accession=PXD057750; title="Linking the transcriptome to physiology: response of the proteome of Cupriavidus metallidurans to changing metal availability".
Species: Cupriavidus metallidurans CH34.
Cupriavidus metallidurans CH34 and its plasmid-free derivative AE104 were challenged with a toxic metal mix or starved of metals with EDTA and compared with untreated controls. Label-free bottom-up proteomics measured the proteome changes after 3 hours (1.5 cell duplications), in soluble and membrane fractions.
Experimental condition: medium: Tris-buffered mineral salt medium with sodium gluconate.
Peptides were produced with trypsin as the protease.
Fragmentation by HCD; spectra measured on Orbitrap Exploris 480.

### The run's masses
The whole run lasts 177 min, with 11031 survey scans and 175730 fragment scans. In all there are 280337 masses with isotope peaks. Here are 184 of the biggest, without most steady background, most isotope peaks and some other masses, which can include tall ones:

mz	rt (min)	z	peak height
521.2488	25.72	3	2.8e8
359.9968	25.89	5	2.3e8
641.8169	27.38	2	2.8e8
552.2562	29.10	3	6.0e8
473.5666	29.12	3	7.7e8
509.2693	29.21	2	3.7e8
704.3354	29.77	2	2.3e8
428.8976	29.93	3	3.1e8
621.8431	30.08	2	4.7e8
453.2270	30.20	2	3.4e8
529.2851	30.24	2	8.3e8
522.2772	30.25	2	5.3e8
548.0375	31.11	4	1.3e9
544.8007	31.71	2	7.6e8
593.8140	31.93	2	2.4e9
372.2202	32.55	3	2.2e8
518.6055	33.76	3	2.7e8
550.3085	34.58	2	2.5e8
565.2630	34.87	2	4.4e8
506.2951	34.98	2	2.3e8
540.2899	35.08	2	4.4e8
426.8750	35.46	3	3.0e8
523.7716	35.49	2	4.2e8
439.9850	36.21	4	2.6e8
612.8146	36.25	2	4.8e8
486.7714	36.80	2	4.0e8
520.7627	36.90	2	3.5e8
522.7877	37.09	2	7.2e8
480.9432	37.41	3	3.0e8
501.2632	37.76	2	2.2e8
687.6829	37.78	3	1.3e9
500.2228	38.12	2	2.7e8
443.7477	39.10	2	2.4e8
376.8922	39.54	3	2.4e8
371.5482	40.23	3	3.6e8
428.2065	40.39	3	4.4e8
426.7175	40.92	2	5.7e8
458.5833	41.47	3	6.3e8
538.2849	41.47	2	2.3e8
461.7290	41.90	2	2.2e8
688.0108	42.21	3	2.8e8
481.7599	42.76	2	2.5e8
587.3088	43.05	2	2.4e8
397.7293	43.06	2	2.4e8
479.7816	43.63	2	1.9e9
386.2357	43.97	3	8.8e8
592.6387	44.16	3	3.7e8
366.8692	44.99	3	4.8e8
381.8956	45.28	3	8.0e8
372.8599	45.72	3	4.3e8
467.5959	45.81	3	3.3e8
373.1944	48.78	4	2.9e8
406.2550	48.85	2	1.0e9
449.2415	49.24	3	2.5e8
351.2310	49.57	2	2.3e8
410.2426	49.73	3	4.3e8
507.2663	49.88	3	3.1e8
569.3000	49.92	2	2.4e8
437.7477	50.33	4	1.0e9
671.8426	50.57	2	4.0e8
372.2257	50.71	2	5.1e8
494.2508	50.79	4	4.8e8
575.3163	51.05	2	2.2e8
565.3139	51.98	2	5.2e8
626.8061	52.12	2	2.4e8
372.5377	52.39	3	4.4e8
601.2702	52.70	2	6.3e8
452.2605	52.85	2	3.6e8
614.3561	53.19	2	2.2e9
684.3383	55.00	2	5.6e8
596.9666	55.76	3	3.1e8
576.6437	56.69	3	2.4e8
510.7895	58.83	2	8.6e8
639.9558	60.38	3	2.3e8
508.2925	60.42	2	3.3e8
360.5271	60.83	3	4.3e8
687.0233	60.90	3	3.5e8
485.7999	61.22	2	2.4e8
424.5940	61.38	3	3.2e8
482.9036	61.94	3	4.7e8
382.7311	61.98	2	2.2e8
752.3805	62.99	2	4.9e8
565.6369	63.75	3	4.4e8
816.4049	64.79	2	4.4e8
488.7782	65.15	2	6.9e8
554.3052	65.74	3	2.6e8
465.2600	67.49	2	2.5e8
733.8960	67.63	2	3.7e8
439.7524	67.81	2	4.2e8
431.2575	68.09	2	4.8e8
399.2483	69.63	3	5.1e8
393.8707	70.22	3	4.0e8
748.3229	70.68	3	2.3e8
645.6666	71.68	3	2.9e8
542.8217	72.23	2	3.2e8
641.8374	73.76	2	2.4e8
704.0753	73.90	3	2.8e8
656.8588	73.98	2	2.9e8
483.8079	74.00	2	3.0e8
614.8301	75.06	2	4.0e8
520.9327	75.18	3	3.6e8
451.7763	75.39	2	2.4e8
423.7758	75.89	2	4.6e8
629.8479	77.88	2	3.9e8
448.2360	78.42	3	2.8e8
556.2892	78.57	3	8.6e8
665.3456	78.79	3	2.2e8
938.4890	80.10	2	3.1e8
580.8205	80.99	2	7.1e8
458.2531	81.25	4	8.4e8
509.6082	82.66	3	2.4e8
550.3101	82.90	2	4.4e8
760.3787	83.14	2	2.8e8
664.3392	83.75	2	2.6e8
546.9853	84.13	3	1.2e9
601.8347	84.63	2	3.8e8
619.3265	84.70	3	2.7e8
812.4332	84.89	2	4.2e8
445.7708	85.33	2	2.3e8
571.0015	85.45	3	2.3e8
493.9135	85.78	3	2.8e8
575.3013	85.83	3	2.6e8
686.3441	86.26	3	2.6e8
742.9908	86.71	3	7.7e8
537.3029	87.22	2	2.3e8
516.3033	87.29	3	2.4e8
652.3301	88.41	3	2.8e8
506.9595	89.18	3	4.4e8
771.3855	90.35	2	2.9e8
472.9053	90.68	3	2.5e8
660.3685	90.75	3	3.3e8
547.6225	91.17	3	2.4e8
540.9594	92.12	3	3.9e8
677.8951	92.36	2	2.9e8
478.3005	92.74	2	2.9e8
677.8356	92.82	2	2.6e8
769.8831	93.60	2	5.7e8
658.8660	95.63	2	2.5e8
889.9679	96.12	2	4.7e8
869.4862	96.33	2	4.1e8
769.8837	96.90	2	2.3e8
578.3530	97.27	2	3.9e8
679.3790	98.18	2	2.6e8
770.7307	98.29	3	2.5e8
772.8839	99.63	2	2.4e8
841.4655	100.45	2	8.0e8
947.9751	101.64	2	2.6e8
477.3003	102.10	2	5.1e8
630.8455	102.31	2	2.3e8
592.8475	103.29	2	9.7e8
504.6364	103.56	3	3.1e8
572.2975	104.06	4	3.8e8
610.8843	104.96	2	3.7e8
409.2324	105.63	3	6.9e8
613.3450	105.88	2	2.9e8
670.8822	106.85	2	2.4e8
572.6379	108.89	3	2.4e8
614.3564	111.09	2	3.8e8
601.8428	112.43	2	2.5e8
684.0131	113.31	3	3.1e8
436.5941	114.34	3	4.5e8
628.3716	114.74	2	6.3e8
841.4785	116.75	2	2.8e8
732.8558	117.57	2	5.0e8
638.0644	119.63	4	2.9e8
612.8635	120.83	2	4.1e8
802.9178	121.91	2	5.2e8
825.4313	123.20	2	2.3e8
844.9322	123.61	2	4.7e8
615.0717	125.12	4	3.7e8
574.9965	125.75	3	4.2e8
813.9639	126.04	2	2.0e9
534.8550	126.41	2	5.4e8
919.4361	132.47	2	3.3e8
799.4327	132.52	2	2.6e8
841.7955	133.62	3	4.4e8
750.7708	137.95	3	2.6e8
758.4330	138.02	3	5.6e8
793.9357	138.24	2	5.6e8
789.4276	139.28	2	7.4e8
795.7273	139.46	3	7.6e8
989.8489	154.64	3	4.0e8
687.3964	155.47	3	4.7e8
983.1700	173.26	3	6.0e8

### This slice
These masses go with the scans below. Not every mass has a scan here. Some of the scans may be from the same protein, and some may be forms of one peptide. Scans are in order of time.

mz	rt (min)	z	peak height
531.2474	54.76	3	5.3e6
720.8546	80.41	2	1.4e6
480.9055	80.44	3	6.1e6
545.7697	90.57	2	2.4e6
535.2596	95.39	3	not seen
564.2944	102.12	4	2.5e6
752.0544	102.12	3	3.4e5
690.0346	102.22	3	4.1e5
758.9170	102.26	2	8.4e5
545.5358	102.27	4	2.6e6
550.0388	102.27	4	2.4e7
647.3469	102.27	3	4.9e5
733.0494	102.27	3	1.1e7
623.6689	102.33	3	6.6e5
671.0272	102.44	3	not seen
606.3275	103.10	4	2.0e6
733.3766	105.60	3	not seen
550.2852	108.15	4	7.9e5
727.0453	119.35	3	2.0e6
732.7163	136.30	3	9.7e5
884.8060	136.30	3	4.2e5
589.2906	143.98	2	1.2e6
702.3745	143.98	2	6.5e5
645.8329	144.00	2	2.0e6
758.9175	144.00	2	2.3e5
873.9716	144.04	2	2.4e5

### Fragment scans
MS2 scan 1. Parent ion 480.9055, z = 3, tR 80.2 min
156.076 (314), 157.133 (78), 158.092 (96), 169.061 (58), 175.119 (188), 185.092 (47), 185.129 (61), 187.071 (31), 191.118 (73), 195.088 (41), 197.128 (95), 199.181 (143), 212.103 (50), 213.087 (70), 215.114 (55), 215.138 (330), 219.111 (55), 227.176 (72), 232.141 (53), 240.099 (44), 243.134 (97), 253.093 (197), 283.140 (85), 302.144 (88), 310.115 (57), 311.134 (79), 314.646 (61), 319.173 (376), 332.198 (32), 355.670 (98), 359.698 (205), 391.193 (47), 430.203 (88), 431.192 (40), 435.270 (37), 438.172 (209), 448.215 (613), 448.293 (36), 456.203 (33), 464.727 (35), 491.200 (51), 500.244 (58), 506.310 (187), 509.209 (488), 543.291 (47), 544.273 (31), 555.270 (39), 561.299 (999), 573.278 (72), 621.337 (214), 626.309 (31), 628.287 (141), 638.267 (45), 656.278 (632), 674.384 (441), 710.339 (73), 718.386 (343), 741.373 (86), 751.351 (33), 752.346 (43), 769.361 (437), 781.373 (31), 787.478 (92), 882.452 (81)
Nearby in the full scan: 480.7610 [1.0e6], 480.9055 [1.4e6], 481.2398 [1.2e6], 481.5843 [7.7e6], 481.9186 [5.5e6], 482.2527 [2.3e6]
Peptide candidates:
1. EGAALAFAHGFNVH: probable
From: Ketol-acid reductoisomerase (NADP(+)) (ilvC, Q1LPX7)
Peak annotations: y1 156.076, b2-H2O 169.061, b2 187.071, b3-H2O 240.099, b4-H2O 311.134, y6^2 355.670, y7^2 391.193, y8-NH3^2 456.203, y8^2 464.727, y9^2 500.244, y5 573.278, y6 710.339, y7 781.373

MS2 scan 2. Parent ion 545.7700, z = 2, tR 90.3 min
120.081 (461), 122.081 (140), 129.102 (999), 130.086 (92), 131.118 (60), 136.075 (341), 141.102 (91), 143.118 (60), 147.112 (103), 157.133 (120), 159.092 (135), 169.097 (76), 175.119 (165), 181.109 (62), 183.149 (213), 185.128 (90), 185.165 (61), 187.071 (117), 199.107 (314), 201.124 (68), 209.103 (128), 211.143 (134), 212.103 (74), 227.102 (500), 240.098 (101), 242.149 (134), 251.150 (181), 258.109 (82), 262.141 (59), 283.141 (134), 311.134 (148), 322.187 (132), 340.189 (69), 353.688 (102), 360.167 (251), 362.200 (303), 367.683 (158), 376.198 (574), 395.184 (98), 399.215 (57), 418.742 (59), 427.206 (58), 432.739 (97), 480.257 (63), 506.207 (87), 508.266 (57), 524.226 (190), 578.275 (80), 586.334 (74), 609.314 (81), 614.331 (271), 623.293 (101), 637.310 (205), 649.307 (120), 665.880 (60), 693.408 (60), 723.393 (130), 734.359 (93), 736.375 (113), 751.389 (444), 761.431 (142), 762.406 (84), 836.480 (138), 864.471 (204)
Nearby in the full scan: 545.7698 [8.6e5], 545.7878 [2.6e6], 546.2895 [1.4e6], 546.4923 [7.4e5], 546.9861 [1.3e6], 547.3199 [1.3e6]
Peptide candidates:
1. EGAALAFAHGF: probable
From: Ketol-acid reductoisomerase (NADP(+)) (ilvC, Q1LPX7)
Peak annotations: imm F 120.081, b2 187.071, b3-H2O 240.098, b3 258.109, b4-H2O 311.134, y3 360.167, y5 578.275, y6 649.307, y7 762.406

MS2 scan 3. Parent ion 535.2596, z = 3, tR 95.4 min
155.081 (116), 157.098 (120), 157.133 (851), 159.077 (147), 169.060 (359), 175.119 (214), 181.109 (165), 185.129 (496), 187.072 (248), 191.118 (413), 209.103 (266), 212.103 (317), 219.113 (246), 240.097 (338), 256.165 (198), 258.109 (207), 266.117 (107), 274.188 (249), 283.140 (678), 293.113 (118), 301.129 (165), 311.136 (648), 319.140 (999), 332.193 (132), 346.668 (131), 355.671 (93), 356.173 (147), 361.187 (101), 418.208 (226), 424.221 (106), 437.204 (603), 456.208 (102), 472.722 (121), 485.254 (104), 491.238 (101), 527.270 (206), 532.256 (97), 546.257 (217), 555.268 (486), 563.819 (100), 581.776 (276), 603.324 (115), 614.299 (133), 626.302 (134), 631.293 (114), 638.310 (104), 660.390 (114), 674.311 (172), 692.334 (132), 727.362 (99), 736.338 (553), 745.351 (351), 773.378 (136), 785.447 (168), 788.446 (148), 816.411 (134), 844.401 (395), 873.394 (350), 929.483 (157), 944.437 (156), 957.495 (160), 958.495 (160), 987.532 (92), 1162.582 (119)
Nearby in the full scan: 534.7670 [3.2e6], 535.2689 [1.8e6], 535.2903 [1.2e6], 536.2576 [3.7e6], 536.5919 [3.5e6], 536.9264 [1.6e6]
Relative to scan 1, the neutral mass is about 163.06 Da heavier. Shared peaks include that scan's b2. Shifted by that mass, divided by the ion's charge: scan 1's y1 to 319.140 (y2 here), y5 to 736.338 (y6 here), y6 to 873.394 (y7 here), y6^2 to 437.204 (y7^2 here), y7 to 944.437 (y8 here).
Peptide candidates:
1. EGAALAFAHGFNVHY: confident
From: Ketol-acid reductoisomerase (NADP(+)) (ilvC, Q1LPX7)
Peak annotations: a2 159.077, b2-H2O 169.060, b2 187.072, b3-H2O 240.097, internal-AAL 256.165, b3 258.109, y2-H2O 301.129, b4-H2O 311.136, y2 319.140, internal-FAH 356.173, internal-FNV 361.187, y3 418.208, b5-H2O 424.221, y7^2 437.204, y8^2 472.722, y4 532.256, y9^2 546.257, y10^2 581.776, y11^2 638.310, y6 736.338, y7 873.394, y8 944.437

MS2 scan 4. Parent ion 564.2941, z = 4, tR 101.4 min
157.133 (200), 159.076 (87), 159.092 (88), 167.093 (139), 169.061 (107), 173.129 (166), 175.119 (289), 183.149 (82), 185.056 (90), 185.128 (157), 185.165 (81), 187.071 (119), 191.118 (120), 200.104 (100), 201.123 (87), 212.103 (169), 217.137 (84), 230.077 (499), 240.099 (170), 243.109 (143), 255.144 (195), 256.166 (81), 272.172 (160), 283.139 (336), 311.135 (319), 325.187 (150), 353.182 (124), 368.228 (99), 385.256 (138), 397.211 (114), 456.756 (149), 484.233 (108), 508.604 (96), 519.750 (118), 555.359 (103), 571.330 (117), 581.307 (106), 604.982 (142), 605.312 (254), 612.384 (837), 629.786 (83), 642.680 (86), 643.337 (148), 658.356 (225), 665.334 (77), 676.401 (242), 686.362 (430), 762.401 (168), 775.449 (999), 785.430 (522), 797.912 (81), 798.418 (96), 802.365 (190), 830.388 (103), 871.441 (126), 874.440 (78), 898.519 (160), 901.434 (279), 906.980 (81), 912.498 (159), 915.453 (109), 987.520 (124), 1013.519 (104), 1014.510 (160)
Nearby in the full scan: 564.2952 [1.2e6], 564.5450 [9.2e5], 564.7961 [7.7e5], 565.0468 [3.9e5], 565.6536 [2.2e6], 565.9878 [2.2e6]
Compared with scan 3, this peptide measures about 650.39 Da heavier. Shared peaks include that scan's b2. Moved by the same mass, divided by the ion's charge: scan 3's y7^2 to 762.401 (y13^2 here), y8^2 to 797.912 (y14^2 here), y9^2 to 871.441 (y15^2 here), y10^2 to 906.980 (y16^2 here).
Peptide candidates:
1. EGAALAFAH(cam)GFNVHYGAVIPR: likely
From: Ketol-acid reductoisomerase (NADP(+)) (ilvC, Q1LPX7), if the peptide is right
Peak annotations: internal-AL-CO 157.133, a2 159.076, b2-H2O 169.061, y1 175.119, internal-AL 185.128, b2 187.071, internal-GAA 200.104, b3-H2O 240.099, y2-NH3 255.144, internal-AAL 256.166, y2 272.172, b4-H2O 311.135, y3-NH3 368.228, y3 385.256, y8^2 456.756, internal-AFAH(cam) 484.233, y13^3 508.604, y5 555.359, y15^3 581.307, y16^3 604.982, y16^3 M+1 605.312, y6 612.384, y17^3 642.680, y13^2 762.401, y7 775.449, y14^2 797.912, y14^2 M+1 798.418, y15^2 871.441, y16^2 906.980, y8 912.498

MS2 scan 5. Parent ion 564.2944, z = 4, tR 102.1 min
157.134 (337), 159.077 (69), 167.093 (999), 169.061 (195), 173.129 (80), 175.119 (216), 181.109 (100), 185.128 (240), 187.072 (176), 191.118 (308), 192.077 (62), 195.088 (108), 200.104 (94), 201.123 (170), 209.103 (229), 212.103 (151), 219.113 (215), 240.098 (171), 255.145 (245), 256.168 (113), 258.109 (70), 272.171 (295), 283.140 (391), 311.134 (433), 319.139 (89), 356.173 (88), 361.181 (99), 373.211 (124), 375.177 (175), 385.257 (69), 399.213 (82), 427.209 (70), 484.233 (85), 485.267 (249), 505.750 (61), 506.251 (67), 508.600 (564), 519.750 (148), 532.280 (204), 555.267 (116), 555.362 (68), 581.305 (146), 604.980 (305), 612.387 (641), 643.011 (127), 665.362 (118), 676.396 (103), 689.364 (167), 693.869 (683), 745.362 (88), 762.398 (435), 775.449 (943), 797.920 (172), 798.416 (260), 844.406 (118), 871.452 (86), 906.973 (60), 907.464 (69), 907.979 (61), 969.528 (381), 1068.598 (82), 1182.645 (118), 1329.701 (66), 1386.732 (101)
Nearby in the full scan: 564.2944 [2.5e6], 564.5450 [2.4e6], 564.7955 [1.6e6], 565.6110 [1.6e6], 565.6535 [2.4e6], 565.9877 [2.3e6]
Relative to scan 3, the neutral mass is about 650.39 Da heavier. The peaks in common include that scan's b2 and b3. Shifted by that mass, divided by the ion's charge: that scan's y2 to 969.528 (y8 here), y3 to 1068.598 (y9 here), y4 to 1182.645 (y10 here), y6 to 1386.732 (y12 here), y7^2 to 762.398 (y13^2 here).
Peptide candidates:
1. EGAALAFAHGFNVH(cam)YGAVIPR: probable
From: Ketol-acid reductoisomerase (NADP(+)) (ilvC, Q1LPX7)
Peak annotations: internal-AL-CO 157.134, a2 159.077, internal-HG-CO 167.093, b2-H2O 169.061, y1 175.119, internal-AH-CO 181.109, internal-AL 185.128, b2 187.072, internal-AF-CO 191.118, internal-HG 195.088, internal-GAA 200.104, internal-AH 209.103, internal-AF 219.113, b3-H2O 240.098, y2-NH3 255.145, internal-AAL 256.168, b3 258.109, y2 272.171, b4-H2O 311.134, internal-GFN 319.139, internal-FAH 356.173, y3 385.257, internal-AFAH 427.209, y8^2 485.267, y13^3 508.600, y14^3 532.280, internal-FNVH(cam) 555.267, y5 555.362, y15^3 581.305, y16^3 604.980, y6 612.387, y11^2 665.362, y12^2 693.869, y13^2 762.398, y7 775.449, y14^2 797.920, y14^2 M+1 798.416, y15^2 871.452, y16^2 906.973, y8 969.528, y9 1068.598, y10 1182.645, y11 1329.701, y12 1386.732

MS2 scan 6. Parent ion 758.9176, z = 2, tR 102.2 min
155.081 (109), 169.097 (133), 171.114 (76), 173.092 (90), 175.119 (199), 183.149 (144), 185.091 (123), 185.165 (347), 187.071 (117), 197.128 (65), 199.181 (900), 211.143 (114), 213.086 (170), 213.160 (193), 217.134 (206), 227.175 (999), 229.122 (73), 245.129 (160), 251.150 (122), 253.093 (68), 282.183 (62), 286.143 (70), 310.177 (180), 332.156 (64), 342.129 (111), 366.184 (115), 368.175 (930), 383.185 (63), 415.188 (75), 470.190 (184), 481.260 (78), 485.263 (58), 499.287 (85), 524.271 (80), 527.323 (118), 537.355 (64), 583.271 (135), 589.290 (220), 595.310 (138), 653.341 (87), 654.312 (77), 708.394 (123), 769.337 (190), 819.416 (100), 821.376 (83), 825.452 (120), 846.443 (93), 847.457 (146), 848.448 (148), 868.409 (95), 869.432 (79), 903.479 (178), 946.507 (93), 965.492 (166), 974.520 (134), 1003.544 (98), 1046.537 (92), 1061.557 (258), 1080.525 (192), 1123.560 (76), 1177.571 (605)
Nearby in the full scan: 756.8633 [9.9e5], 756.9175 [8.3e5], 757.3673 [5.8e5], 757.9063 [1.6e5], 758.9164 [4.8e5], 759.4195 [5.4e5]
Peptide candidates:
1. ILLPDEQIADVYK: confident
From: Ketol-acid reductoisomerase (NADP(+)) (ilvC, Q1LPX7)
Peak annotations: a2 199.181, b2 227.175, y2 310.177, internal-PDE 342.129, internal-PDEQ 470.190, y4 524.271, internal-PDEQI 583.271, y10^2 589.290, y5 595.310, internal-PDEQIA 654.312, y6 708.394, y7-NH3 819.416, y8 965.492, y9 1080.525, y10 1177.571

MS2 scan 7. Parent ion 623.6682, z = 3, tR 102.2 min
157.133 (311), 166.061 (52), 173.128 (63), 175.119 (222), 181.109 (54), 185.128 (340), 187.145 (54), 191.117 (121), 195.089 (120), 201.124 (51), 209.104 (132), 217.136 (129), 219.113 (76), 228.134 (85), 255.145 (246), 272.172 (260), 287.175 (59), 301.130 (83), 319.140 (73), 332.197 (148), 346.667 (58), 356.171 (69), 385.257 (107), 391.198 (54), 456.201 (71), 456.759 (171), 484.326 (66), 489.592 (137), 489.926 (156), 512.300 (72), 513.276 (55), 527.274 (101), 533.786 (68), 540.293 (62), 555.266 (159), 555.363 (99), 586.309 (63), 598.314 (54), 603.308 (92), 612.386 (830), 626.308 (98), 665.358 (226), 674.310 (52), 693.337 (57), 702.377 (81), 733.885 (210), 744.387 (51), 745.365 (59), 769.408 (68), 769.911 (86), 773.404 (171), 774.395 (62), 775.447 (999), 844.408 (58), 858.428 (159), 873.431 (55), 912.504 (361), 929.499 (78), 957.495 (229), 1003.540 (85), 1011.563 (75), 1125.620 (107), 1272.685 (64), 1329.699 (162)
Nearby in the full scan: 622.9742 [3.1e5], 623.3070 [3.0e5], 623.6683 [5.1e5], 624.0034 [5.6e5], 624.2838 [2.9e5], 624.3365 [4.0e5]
Relative to scan 5, the neutral mass is about 385.17 Da lighter. The peaks in common include scan 5's y1, y2, y3, y5, y6 and y7.
Peptide candidates:
1. LAFAHGFNVHYGAVIPR: confident
From: Ketol-acid reductoisomerase (NADP(+)) (ilvC, Q1LPX7)
Peak annotations: a2 157.133, y1 175.119, internal-AH-CO 181.109, b2 185.128, internal-AF-CO 191.117, internal-HG 195.089, internal-AH 209.104, internal-AF 219.113, internal-GAV 228.134, y2-NH3 255.145, y2 272.172, internal-HY 301.130, internal-GFN 319.140, b3 332.197, internal-FAH 356.171, y3 385.257, internal-YGAV 391.198, internal-HGFN 456.201, y8^2 456.759, y4 484.326, a5 512.300, y14^3 513.276, b5 540.293, y5 555.363, y6 612.386, y12^2 665.358, b13^2 693.337, y13^2 733.885, b7 744.387, y14^2 769.408, y14^2 M+1 769.911, y7 775.447, b8 858.428, y8 912.504, a9 929.499, b9 957.495, y9 1011.563, y10 1125.620, y11 1272.685, y12 1329.699

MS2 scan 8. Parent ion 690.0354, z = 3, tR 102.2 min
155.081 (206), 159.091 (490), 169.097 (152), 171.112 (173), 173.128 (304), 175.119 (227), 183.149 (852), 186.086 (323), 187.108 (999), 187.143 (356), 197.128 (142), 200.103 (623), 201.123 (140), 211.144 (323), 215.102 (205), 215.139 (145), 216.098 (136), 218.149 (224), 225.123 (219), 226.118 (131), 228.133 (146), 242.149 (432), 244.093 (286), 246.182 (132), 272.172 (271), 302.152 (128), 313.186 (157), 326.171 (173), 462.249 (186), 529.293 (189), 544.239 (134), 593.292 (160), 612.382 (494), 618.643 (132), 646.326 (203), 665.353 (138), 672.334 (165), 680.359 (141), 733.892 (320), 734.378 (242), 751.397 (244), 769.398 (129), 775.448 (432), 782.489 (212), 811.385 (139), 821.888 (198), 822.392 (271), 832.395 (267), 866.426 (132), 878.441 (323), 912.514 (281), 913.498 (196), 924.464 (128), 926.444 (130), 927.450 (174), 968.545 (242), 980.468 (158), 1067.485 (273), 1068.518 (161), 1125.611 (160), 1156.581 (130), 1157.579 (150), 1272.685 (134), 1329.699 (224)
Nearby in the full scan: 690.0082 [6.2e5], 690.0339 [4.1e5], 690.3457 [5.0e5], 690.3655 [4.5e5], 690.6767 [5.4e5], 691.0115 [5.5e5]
Relative to scan 5, this peptide measures about 186.06 Da lighter. Recurring here: scan 5's y1, y2, y6 and y7.
Peptide candidates:
1. GAALAFAHGFNVHYGAVIPR: confident
From: Ketol-acid reductoisomerase (NADP(+)) (ilvC, Q1LPX7)
Peak annotations: y1 175.119, b3 200.103, internal-GAV 228.133, y2 272.172, b4 313.186, y6 612.382, y12^2 665.353, y13^2 733.892, y14^2 769.398, y7 775.448, y16^2 878.441, y8 912.514, y10 1125.611, b12 1156.581, b12 M+1 1157.579, y11 1272.685, y12 1329.699

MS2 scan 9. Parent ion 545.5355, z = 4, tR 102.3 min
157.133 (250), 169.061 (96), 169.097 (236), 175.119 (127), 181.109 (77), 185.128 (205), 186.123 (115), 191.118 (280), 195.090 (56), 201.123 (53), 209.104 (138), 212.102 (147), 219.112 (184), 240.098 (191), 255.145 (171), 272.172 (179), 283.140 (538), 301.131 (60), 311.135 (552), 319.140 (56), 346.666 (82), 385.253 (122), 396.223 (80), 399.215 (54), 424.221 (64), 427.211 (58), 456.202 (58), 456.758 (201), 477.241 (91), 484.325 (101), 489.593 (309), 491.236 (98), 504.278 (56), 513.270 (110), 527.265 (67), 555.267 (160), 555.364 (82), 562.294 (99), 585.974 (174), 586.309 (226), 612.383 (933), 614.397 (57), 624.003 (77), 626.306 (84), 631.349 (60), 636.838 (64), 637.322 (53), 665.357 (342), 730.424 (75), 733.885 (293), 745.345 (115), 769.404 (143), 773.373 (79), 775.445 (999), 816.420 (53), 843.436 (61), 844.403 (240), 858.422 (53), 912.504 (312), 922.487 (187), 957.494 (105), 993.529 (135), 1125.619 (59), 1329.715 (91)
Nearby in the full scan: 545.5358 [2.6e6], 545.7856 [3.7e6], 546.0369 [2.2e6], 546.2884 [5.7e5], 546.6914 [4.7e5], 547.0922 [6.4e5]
Against scan 5, the neutral mass is about 75.04 Da lighter. The peaks in common include that scan's y1, y2, y3, y5, y6 and y7.
Peptide candidates:
1. (pyro)-EGAALAFAHGFNVHYGAVIPR: likely
From: Ketol-acid reductoisomerase (NADP(+)) (ilvC, Q1LPX7), if the peptide is right
Peak annotations: internal-AL-CO 157.133, b2 169.061, y1 175.119, internal-AH-CO 181.109, internal-AL 185.128, internal-AF-CO 191.118, internal-HG 195.090, internal-AH 209.104, a3 212.102, internal-AF 219.112, b3 240.098, y2-NH3 255.145, y2 272.172, a4 283.140, internal-HY 301.131, b4 311.135, internal-GFN 319.140, y3 385.253, a5 396.223, b5 424.221, internal-AFAH 427.211, internal-HGFN 456.202, y8^2 456.758, b6-H2O 477.241, y4 484.325, y13^3 489.593, y14^3 513.270, y5 555.364, y15^3 562.294, y16^3 585.974, y16^3 M+1 586.309, y6 612.383, y12^2 665.357, y13^2 733.885, y14^2 769.404, y7 775.445, y8 912.504, y10 1125.619, y12 1329.715

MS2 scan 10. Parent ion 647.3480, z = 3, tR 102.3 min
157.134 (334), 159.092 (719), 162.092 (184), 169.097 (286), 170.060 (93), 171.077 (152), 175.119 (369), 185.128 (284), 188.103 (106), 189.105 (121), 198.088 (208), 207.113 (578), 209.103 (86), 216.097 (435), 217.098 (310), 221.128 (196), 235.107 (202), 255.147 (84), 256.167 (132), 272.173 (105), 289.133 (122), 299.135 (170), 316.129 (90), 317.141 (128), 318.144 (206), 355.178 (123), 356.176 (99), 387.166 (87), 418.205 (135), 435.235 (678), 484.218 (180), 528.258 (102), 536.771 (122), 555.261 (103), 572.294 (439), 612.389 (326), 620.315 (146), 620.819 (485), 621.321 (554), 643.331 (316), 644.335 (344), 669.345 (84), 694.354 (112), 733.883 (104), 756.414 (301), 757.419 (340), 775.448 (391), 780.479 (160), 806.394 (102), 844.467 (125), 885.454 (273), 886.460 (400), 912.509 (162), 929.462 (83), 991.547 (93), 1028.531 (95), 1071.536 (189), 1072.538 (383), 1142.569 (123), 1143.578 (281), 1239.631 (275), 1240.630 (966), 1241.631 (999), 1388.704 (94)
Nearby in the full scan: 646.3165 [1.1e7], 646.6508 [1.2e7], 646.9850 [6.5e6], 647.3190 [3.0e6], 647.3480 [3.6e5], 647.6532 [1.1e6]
Compared with scan 7, the neutral mass is about 71.04 Da heavier. Shared peaks include scan 7's y1, y2, y6, y7, y8 and y13^2. Shifted by that mass: that scan's b2 to 256.167 (b3 here), b8 to 929.462 (b9 here), b9 to 1028.531 (b10 here).
Peptide candidates:
1. ALAFAHGFNVHYGAVIPR: confident
From: Ketol-acid reductoisomerase (NADP(+)) (ilvC, Q1LPX7)
Peak annotations: a2 157.134, y1 175.119, b2 185.128, y2-NH3 255.147, b3 256.167, y2 272.173, y6 612.389, y13^2 733.883, y7 775.448, y8 912.509, b9 929.462, b10 1028.531

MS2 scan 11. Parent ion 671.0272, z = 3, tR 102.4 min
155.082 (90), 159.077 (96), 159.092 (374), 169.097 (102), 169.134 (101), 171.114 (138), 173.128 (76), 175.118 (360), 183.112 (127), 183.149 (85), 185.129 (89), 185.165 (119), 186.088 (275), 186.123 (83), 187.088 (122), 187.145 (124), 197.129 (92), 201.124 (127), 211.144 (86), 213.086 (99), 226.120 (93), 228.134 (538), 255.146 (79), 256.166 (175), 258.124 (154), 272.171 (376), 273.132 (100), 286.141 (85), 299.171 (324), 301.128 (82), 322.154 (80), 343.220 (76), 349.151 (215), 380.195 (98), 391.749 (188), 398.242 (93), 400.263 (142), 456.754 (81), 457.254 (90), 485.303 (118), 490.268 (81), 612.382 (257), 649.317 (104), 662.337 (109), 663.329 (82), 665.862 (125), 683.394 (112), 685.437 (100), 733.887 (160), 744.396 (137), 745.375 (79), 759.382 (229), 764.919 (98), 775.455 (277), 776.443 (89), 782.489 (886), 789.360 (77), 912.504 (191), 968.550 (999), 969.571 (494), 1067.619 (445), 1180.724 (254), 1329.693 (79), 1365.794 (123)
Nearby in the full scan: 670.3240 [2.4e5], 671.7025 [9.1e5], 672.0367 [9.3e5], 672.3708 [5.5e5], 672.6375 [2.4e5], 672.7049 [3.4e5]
Relative to scan 8, this peptide measures about 57.02 Da lighter. Recurring here: that scan's y1, y2, y6, y7, y8, y12 and y13^2. Moved by the same mass: that scan's b4 to 256.166 (b3 here).
Peptide candidates:
1. AALAFAHGFNVHYGAVIPR: probable
From: Ketol-acid reductoisomerase (NADP(+)) (ilvC, Q1LPX7)
Peak annotations: y1 175.118, y2-NH3 255.146, b3 256.166, y2 272.171, y8^2 456.754, y8^2 M+1 457.254, y6 612.382, y13^2 733.887, y7 775.455, y8 912.504, y12 1329.693

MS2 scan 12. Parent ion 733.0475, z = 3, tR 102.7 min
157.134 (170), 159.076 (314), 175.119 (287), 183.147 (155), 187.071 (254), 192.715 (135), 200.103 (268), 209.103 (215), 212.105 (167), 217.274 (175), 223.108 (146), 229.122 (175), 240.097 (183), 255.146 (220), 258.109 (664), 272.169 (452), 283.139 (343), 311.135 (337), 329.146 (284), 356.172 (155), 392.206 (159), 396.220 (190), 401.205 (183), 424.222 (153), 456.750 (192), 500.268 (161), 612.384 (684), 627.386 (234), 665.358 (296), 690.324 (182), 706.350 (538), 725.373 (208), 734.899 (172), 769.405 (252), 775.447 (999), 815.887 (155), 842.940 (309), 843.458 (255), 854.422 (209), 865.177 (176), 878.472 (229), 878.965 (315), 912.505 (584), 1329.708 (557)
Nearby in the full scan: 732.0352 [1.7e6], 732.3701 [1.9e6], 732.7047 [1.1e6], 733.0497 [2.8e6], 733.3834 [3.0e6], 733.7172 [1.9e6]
Relative to scan 5, this peptide measures about 57.03 Da lighter. The peaks in common include that scan's b2, b3, y1, y2, y6 and y7. Shifted by that mass, divided by the ion's charge: that scan's y8 to 912.505, y12 to 1329.708, y12^2 to 665.358, y14^2 to 769.405, y15^2 to 842.940.
Peptide candidates:
1. EGAALAFAHGFNVHYGAVIPR: confident
From: Ketol-acid reductoisomerase (NADP(+)) (ilvC, Q1LPX7)
Peak annotations: a2 159.076, y1 175.119, b2 187.071, internal-GAA 200.103, internal-AH 209.103, b3-H2O 240.097, y2-NH3 255.146, b3 258.109, y2 272.169, b4-H2O 311.135, b4 329.146, internal-FAH 356.172, b5-H2O 424.222, y6 612.384, y12^2 665.358, y13-NH3^2 725.373, y14^2 769.405, y7 775.447, y15^2 842.940, y8 912.505, y12 1329.708

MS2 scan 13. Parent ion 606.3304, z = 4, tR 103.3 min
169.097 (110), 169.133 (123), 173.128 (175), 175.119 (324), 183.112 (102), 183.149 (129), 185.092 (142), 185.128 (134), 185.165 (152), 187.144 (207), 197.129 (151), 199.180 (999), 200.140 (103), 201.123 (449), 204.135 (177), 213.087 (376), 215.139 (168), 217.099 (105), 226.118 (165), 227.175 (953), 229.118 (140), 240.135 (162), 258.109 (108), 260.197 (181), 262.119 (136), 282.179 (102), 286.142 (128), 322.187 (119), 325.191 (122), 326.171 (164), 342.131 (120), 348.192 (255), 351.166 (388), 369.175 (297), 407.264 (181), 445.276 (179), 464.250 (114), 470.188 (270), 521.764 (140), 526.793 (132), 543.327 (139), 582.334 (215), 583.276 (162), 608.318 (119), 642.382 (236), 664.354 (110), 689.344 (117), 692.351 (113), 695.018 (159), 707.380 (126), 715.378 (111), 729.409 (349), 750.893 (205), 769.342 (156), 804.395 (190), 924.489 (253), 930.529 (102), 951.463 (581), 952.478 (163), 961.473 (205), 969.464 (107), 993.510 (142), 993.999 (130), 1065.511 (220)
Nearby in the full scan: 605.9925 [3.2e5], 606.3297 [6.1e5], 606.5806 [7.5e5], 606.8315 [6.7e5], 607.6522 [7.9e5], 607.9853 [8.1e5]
Peptide candidates:
1. ILLPDEQIADVYKNEVHANIK: confident
From: Ketol-acid reductoisomerase (NADP(+)) (ilvC, Q1LPX7)
Peak annotations: a2 199.180, b2 227.175, y2 260.197, internal-ADV 286.142, internal-LPD 326.171, internal-PDE 342.131, y4 445.276, internal-PDEQ 470.188, y9^2 526.793, y5 582.334, internal-PDEQI 583.276, y18^3 695.018, y12^2 715.378, y13^2 750.893, y8 924.489

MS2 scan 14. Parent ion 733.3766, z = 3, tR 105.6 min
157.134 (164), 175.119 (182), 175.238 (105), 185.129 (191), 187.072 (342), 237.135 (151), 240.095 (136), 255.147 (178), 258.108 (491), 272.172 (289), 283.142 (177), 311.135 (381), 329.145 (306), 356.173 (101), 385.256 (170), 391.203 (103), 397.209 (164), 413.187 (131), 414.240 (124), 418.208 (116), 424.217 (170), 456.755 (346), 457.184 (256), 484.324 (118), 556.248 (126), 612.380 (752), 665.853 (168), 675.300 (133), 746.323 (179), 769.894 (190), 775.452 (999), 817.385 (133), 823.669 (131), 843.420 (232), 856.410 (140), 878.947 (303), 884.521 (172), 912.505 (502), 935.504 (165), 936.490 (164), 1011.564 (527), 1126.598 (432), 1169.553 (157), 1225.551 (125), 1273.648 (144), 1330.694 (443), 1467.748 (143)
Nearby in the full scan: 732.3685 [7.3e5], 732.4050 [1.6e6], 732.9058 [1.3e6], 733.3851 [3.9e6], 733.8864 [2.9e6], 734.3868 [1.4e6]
Compared with scan 12, this peptide measures about 0.99 Da heavier. Recurring here: that scan's b2, b3, b4, y1, y2, y6, y7 and y8. Moved by the same mass, divided by the ion's charge: scan 12's y12 to 1330.694, y12^2 to 665.853, y14^2 to 769.894, y15^2 to 843.420.
Peptide candidates:
1. EGAALAFAHGFN(deam)VHYGAVIPR: confident
From: Ketol-acid reductoisomerase (NADP(+)) (ilvC, Q1LPX7)
Peak annotations: internal-AL-CO 157.134, y1 175.119, internal-AL 185.129, b2 187.072, internal-VH 237.135, b3-H2O 240.095, y2-NH3 255.147, b3 258.108, y2 272.172, b4-H2O 311.135, b4 329.145, internal-FAH 356.173, y3 385.256, b5-H2O 424.217, y8^2 456.755, internal-HGFN(deam) 457.184, y4 484.324, y6 612.380, y12^2 665.853, y14^2 769.894, y7 775.452, y15^2 843.420, y16^2 878.947, y8 912.505, y17^2 935.504, y9 1011.564, y10 1126.598, b12-H2O 1169.553, y11 1273.648, y12 1330.694, y13 1467.748

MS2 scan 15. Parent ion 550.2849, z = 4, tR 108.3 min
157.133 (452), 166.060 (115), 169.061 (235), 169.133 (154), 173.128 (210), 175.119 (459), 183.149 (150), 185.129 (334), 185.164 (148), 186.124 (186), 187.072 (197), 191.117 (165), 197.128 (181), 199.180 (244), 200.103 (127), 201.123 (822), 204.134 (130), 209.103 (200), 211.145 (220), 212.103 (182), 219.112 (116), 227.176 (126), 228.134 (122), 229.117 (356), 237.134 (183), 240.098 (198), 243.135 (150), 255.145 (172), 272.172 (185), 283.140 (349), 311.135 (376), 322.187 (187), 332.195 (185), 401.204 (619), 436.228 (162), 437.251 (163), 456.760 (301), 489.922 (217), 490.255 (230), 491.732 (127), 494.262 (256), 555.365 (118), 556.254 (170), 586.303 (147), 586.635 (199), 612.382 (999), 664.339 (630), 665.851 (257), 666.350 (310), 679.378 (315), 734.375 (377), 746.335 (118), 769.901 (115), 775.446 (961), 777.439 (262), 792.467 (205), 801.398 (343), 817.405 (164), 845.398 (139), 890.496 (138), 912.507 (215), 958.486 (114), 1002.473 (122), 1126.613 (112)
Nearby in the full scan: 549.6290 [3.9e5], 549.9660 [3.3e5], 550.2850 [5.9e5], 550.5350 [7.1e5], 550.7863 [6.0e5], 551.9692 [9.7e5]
Same neutral mass as scan 14, in a different charge state, but 3 min later. Recurring here: that scan's y2, y6, y7, y8, y8^2, y10, y12^2 and y14^2.
Peptide candidates:
1. EGAALAFAHGFN(deam)VHYGAVIPR: probable
From: Ketol-acid reductoisomerase (NADP(+)) (ilvC, Q1LPX7)
Peak annotations: b2-H2O 169.061, y1 175.119, b2 187.072, internal-GAA 200.103, internal-GAV 228.134, b3-H2O 240.098, y2-NH3 255.145, y2 272.172, b4-H2O 311.135, internal-LAF 332.195, y8^2 456.760, y13^3 489.922, y13^3 M+1 490.255, y5 555.365, y16^3 586.303, y16^3 M+1 586.635, y6 612.382, y12^2 665.851, y12^2 M+1 666.350, y13^2 734.375, y14^2 769.901, y7 775.446, y8 912.507, y10 1126.613

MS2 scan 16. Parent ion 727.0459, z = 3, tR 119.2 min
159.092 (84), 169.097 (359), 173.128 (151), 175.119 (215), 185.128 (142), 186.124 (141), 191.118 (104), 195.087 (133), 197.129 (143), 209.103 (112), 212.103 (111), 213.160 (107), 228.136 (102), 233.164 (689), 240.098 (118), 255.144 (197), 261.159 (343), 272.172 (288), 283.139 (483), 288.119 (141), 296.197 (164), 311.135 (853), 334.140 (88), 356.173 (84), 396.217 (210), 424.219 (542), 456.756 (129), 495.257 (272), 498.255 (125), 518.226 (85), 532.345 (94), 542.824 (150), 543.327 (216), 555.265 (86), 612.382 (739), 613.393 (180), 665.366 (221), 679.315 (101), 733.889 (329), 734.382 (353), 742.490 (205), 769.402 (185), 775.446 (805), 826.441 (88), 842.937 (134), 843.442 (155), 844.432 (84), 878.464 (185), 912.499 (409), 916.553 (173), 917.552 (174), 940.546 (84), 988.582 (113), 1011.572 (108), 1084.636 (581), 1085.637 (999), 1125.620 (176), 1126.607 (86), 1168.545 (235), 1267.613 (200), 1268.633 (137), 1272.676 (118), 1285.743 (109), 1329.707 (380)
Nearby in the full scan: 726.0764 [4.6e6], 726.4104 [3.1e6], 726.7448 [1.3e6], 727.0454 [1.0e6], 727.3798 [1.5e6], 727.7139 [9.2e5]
Against scan 12, this peptide measures about 18.00 Da lighter. The peaks in common include that scan's y1, y2, y6, y7, y8, y12, y14^2 and y15^2. Moved by the same mass: scan 12's b3 to 240.098, b4 to 311.135.
Peptide candidates:
1. (pyro)-EGAALAFAHGFNVHYGAVIPR: likely
From: Ketol-acid reductoisomerase (NADP(+)) (ilvC, Q1LPX7), if the peptide is right
Peak annotations: y1 175.119, internal-AL 185.128, internal-HG 195.087, internal-AH 209.103, a3 212.103, internal-VI 213.160, internal-GAV 228.136, b3 240.098, y2-NH3 255.144, y2 272.172, a4 283.139, b4 311.135, internal-FAH 356.173, b5 424.219, y8^2 456.756, b6 495.257, y6 612.382, y13^2 733.889, y14^2 769.402, y7 775.446, y15^2 842.937, y15^2 M+1 843.442, y16^2 878.464, y8 912.499, y9 1011.572, y10 1125.620, b12 1168.545, b13 1267.613, y11 1272.676, y12 1329.707

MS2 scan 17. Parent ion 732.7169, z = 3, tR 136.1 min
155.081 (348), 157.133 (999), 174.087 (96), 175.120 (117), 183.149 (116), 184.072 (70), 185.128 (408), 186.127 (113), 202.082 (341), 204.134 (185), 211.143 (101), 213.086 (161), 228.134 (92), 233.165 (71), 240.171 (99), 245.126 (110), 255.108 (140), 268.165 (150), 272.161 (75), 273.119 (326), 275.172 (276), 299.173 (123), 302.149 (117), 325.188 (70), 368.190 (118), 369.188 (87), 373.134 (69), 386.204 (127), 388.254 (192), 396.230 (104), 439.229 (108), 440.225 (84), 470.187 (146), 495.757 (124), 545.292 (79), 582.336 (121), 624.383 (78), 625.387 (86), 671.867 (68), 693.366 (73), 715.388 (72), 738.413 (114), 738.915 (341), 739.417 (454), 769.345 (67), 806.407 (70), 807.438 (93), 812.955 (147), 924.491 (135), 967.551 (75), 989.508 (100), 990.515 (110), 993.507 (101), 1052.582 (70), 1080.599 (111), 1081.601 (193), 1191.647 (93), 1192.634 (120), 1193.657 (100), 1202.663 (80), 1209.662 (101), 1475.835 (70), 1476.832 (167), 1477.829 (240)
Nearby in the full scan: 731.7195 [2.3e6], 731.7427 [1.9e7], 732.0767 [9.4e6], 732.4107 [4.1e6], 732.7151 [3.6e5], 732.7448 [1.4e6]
Relative to scan 13, the neutral mass is about 226.16 Da lighter. Shared peaks include scan 13's y5, y8 and y12^2.
Peptide candidates:
1. LPDEQIADVYKNEVHANIK: likely
From: Ketol-acid reductoisomerase (NADP(+)) (ilvC, Q1LPX7), if the peptide is right
Peak annotations: a2 183.149, b2 211.143, y5 582.336, y12^2 715.388, y14^2 807.438, y8 924.491, y17^2 993.507, y9 1052.582

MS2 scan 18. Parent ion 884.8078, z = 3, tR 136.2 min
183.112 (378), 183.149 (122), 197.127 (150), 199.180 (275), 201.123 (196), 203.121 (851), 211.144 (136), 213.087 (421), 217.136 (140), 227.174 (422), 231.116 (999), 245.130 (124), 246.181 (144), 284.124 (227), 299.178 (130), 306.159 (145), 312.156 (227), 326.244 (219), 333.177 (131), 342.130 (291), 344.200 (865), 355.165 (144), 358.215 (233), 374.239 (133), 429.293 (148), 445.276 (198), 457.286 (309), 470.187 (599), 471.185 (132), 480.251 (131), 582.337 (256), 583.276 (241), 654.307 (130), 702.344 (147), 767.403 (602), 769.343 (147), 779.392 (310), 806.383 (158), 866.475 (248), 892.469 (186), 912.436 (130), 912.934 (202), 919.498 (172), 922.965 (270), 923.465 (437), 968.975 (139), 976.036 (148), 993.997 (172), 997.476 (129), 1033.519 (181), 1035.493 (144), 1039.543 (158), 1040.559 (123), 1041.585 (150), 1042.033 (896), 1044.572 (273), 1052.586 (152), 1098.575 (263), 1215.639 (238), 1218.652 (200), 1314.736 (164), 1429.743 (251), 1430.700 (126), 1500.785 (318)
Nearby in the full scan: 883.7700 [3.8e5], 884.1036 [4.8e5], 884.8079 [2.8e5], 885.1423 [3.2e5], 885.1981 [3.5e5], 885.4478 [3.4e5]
Against scan 13, this peptide measures about 230.11 Da heavier. The peaks in common include that scan's y4 and y5. Shifted by that mass: scan 13's b2 to 457.286 (b4 here).
Peptide candidates:
1. VMILLPDEQIADVYKNEVHANIK: confident
From: Ketol-acid reductoisomerase (NADP(+)) (ilvC, Q1LPX7)
Peak annotations: a2 203.121, b2 231.116, internal-PDE 342.130, b3 344.200, internal-MIL 358.215, y3 374.239, a4 429.293, y4 445.276, b4 457.286, internal-PDEQ 470.187, y5 582.337, internal-PDEQI 583.276, internal-PDEQIA 654.307, y18-NH3^2 1033.519, b9 1039.543, y18^2 1042.033, y9 1052.586, y19^2 1098.575, y10 1215.639, y11 1314.736, y12 1429.743, y13 1500.785

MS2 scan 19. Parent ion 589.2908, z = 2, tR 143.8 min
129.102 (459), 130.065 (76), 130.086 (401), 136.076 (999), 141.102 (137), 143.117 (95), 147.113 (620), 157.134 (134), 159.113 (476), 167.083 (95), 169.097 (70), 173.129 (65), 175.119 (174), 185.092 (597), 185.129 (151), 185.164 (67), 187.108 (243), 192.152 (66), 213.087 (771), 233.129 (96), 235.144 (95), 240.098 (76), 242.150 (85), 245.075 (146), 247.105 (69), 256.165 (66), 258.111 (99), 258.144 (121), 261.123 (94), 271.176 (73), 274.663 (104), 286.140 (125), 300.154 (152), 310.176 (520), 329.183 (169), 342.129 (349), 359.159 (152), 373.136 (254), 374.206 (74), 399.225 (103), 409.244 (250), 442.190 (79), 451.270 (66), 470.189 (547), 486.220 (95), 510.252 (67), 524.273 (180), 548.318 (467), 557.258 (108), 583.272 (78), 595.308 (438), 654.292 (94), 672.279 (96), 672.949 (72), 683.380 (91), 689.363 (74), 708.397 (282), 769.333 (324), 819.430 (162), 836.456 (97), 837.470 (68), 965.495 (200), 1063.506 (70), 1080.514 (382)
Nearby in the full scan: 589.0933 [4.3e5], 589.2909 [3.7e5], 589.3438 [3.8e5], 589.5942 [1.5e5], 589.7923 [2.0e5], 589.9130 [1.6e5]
Against scan 6, this peptide measures about 339.25 Da lighter. Recurring here: scan 6's y2, y4, y5, y6, y8 and y9.
Peptide candidates:
1. PDEQIADVYK: confident
From: Ketol-acid reductoisomerase (NADP(+)) (ilvC, Q1LPX7)
Peak annotations: y1-H2O 129.102, y1-NH3 130.086, imm Y 136.076, y1 147.113, internal-IA-CO 157.134, a2 185.092, internal-IA 185.129, b2 213.087, internal-QI 242.150, internal-DE 245.075, internal-ADV 286.140, internal-IAD 300.154, y2 310.176, b3 342.129, internal-DEQ 373.136, internal-IADV 399.225, y3 409.244, a4 442.190, b4 470.189, internal-DEQI 486.220, y4 524.273, b5 583.272, y5 595.308, y6 708.397, b7 769.333, y7-NH3 819.430, y7 836.456, y8 965.495, y9-NH3 1063.506, y9 1080.514

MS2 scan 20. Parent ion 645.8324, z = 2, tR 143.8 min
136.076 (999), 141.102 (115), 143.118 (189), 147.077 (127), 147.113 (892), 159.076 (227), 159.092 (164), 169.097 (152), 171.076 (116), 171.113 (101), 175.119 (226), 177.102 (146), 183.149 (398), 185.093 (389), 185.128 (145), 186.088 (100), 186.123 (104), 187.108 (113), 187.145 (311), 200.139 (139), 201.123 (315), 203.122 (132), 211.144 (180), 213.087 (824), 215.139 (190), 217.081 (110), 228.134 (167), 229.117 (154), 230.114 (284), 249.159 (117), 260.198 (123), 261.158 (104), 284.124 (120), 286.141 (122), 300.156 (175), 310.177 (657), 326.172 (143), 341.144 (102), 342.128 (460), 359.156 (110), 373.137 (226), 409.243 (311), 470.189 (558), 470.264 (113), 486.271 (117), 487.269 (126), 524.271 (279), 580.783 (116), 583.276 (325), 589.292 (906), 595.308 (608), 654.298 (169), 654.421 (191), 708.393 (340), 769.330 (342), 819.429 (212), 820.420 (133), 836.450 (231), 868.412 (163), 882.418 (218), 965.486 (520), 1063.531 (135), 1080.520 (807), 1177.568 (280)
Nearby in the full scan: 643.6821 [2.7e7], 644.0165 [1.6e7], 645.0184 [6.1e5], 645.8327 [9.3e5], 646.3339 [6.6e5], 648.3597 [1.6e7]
Relative to scan 19, the neutral mass is about 113.08 Da heavier. The two peak together, so the shorter may have broken off the longer in the ion source. Shared peaks include scan 19's y2, y3, y4, y5, y6, y7, y8 and y9. Shifted by that mass: scan 19's b2 to 326.172 (b3 here), b4 to 583.276 (b5 here), b7 to 882.418 (b8 here).
Peptide candidates:
1. LPDEQIADVYK: confident
From: Ketol-acid reductoisomerase (NADP(+)) (ilvC, Q1LPX7)
Peak annotations: imm Y 136.076, y1 147.113, a2 183.149, internal-PD-CO 185.093, internal-IA 185.128, b2 211.144, internal-PD 213.087, internal-ADV 286.141, internal-IAD 300.156, y2 310.177, b3 326.172, internal-PDE 342.128, internal-DEQ 373.137, y3 409.243, internal-PDEQ 470.189, y4 524.271, y10-NH3^2 580.783, b5 583.276, y10^2 589.292, y5 595.308, y6 708.393, y7-NH3 819.429, y7 836.450, b8 882.418, y8 965.486, y9 1080.520, y10 1177.568

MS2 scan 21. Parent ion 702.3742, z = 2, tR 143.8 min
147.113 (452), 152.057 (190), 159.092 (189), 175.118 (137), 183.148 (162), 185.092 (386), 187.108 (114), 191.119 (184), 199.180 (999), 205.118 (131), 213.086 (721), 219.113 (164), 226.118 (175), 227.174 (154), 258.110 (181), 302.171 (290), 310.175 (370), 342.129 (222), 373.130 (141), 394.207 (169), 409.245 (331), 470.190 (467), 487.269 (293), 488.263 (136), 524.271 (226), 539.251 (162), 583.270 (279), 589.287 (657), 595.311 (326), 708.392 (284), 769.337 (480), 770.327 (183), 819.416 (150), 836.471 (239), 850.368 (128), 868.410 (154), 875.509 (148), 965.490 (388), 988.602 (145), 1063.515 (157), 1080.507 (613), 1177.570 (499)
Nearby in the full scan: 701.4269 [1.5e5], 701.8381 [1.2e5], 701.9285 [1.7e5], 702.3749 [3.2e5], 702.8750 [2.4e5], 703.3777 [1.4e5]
Compared with scan 20, this peptide measures about 113.08 Da heavier. The two peak together, so the shorter may have broken off the longer in the ion source. Shared peaks include that scan's y3, y4, y5, y6, y8, y9, y10 and y10^2.
Peptide candidates:
1. LLPDEQIADVYK: confident
From: Ketol-acid reductoisomerase (NADP(+)) (ilvC, Q1LPX7)
Peak annotations: y1 147.113, internal-PD-CO 185.092, a2 199.180, internal-PD 213.086, b2 227.174, internal-EQ 258.110, y2 310.175, internal-PDE 342.129, y3 409.245, internal-PDEQ 470.190, y4 524.271, internal-PDEQI 583.270, y10^2 589.287, y5 595.311, y6 708.392, y7-NH3 819.416, y8 965.490, y9 1080.507, y10 1177.570

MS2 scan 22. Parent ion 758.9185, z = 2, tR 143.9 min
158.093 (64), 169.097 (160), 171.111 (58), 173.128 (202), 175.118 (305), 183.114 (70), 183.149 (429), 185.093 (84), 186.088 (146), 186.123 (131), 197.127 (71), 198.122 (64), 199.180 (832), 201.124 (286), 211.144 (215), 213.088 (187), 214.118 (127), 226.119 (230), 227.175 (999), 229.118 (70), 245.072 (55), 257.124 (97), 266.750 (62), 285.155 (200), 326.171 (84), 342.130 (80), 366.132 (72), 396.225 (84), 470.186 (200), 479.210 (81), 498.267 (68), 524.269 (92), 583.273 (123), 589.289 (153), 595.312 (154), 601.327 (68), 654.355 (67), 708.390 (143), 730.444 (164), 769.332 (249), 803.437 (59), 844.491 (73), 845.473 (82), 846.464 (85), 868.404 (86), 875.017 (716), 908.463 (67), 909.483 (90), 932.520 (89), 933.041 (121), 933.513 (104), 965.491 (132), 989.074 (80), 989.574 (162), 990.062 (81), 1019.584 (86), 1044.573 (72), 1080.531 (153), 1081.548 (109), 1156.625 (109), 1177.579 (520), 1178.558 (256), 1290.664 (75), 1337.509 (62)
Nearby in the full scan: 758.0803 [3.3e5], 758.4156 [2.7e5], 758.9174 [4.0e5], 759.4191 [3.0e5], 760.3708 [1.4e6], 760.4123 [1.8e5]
The same precursor as scan 6, but 42 min later. Shared peaks include scan 6's b2, y4, y5, y6, y8, y9, y10 and y10^2.
Peptide candidates:
1. ILLPDEQIADVYK: confident
From: Ketol-acid reductoisomerase (NADP(+)) (ilvC, Q1LPX7)
Peak annotations: a2 199.180, b2 227.175, internal-LPD 326.171, internal-PDE 342.130, internal-PDEQ 470.186, y4 524.269, internal-PDEQI 583.273, y10^2 589.289, y5 595.312, y6 708.390, y8 965.491, y9 1080.531, y10 1177.579, y11 1290.664

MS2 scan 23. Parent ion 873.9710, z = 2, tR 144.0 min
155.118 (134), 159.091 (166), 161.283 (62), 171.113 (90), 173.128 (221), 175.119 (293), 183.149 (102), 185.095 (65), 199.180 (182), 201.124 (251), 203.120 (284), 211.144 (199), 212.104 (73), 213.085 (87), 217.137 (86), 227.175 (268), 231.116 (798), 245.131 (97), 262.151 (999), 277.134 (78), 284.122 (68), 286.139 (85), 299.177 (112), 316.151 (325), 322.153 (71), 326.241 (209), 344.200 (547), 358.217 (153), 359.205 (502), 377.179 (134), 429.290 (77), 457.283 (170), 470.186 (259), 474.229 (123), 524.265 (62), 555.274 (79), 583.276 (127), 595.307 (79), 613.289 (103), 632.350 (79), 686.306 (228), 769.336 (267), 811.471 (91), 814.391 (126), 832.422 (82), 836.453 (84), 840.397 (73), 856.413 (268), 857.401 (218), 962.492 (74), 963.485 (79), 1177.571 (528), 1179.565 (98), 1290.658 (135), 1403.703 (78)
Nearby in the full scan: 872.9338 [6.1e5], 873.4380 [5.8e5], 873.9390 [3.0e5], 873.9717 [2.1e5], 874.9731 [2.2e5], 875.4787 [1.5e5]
Against scan 22, this peptide measures about 230.11 Da heavier. Recurring here: that scan's y4, y5, y10 and y11. Moved by the same mass: scan 22's b2 to 457.283 (b4 here).
Peptide candidates:
1. VMILLPDEQIADVYK: confident
From: Ketol-acid reductoisomerase (NADP(+)) (ilvC, Q1LPX7)
Peak annotations: a2 203.120, b2 231.116, internal-ADV 286.139, b3 344.200, internal-MIL 358.217, a4 429.290, b4 457.283, internal-PDEQ 470.186, y4 524.265, y5 595.307, y7 836.453, y10 1177.571, y11 1290.658

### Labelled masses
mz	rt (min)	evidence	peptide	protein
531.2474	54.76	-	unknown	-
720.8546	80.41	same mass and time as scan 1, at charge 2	EGAALAFAHGFNVH	ilvC
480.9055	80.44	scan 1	EGAALAFAHGFNVH	ilvC
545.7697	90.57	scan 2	EGAALAFAHGF	ilvC
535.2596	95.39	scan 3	EGAALAFAHGFNVHY	ilvC
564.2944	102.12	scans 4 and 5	EGAALAFAHGFNVH(cam)YGAVIPR	ilvC
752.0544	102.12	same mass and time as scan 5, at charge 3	EGAALAFAHGFNVH(cam)YGAVIPR	ilvC
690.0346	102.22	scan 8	GAALAFAHGFNVHYGAVIPR	ilvC
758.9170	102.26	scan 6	ILLPDEQIADVYK	ilvC
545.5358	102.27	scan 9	(pyro)-EGAALAFAHGFNVHYGAVIPR (uncertain)	ilvC, if the peptide is right
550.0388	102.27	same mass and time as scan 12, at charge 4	EGAALAFAHGFNVHYGAVIPR	ilvC
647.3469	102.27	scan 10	ALAFAHGFNVHYGAVIPR	ilvC
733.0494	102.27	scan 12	EGAALAFAHGFNVHYGAVIPR	ilvC
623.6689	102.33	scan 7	LAFAHGFNVHYGAVIPR	ilvC
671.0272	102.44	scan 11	AALAFAHGFNVHYGAVIPR	ilvC
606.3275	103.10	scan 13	ILLPDEQIADVYKNEVHANIK	ilvC
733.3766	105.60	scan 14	EGAALAFAHGFN(deam)VHYGAVIPR	ilvC
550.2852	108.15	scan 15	EGAALAFAHGFN(deam)VHYGAVIPR	ilvC
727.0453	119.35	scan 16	(pyro)-EGAALAFAHGFNVHYGAVIPR (uncertain)	ilvC, if the peptide is right
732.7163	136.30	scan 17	LPDEQIADVYKNEVHANIK (uncertain)	ilvC, if the peptide is right
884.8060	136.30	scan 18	VMILLPDEQIADVYKNEVHANIK	ilvC
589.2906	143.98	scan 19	PDEQIADVYK	ilvC
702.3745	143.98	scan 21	LLPDEQIADVYK	ilvC
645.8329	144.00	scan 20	LPDEQIADVYK	ilvC
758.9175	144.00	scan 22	ILLPDEQIADVYK	ilvC
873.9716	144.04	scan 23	VMILLPDEQIADVYK	ilvC

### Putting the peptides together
- Scans 1, 2, 3, 5, 6, 7, 8, 10, 11, 12, 13, 14, 15, 18, 19, 20, 21, 22 and 23: 15 peptides of Ketol-acid reductoisomerase (NADP(+)) (ilvC, Q1LPX7). These scans cover residues 76-119 of its 338 residues. Scans 4, 9, 16 and 17 may belong here too.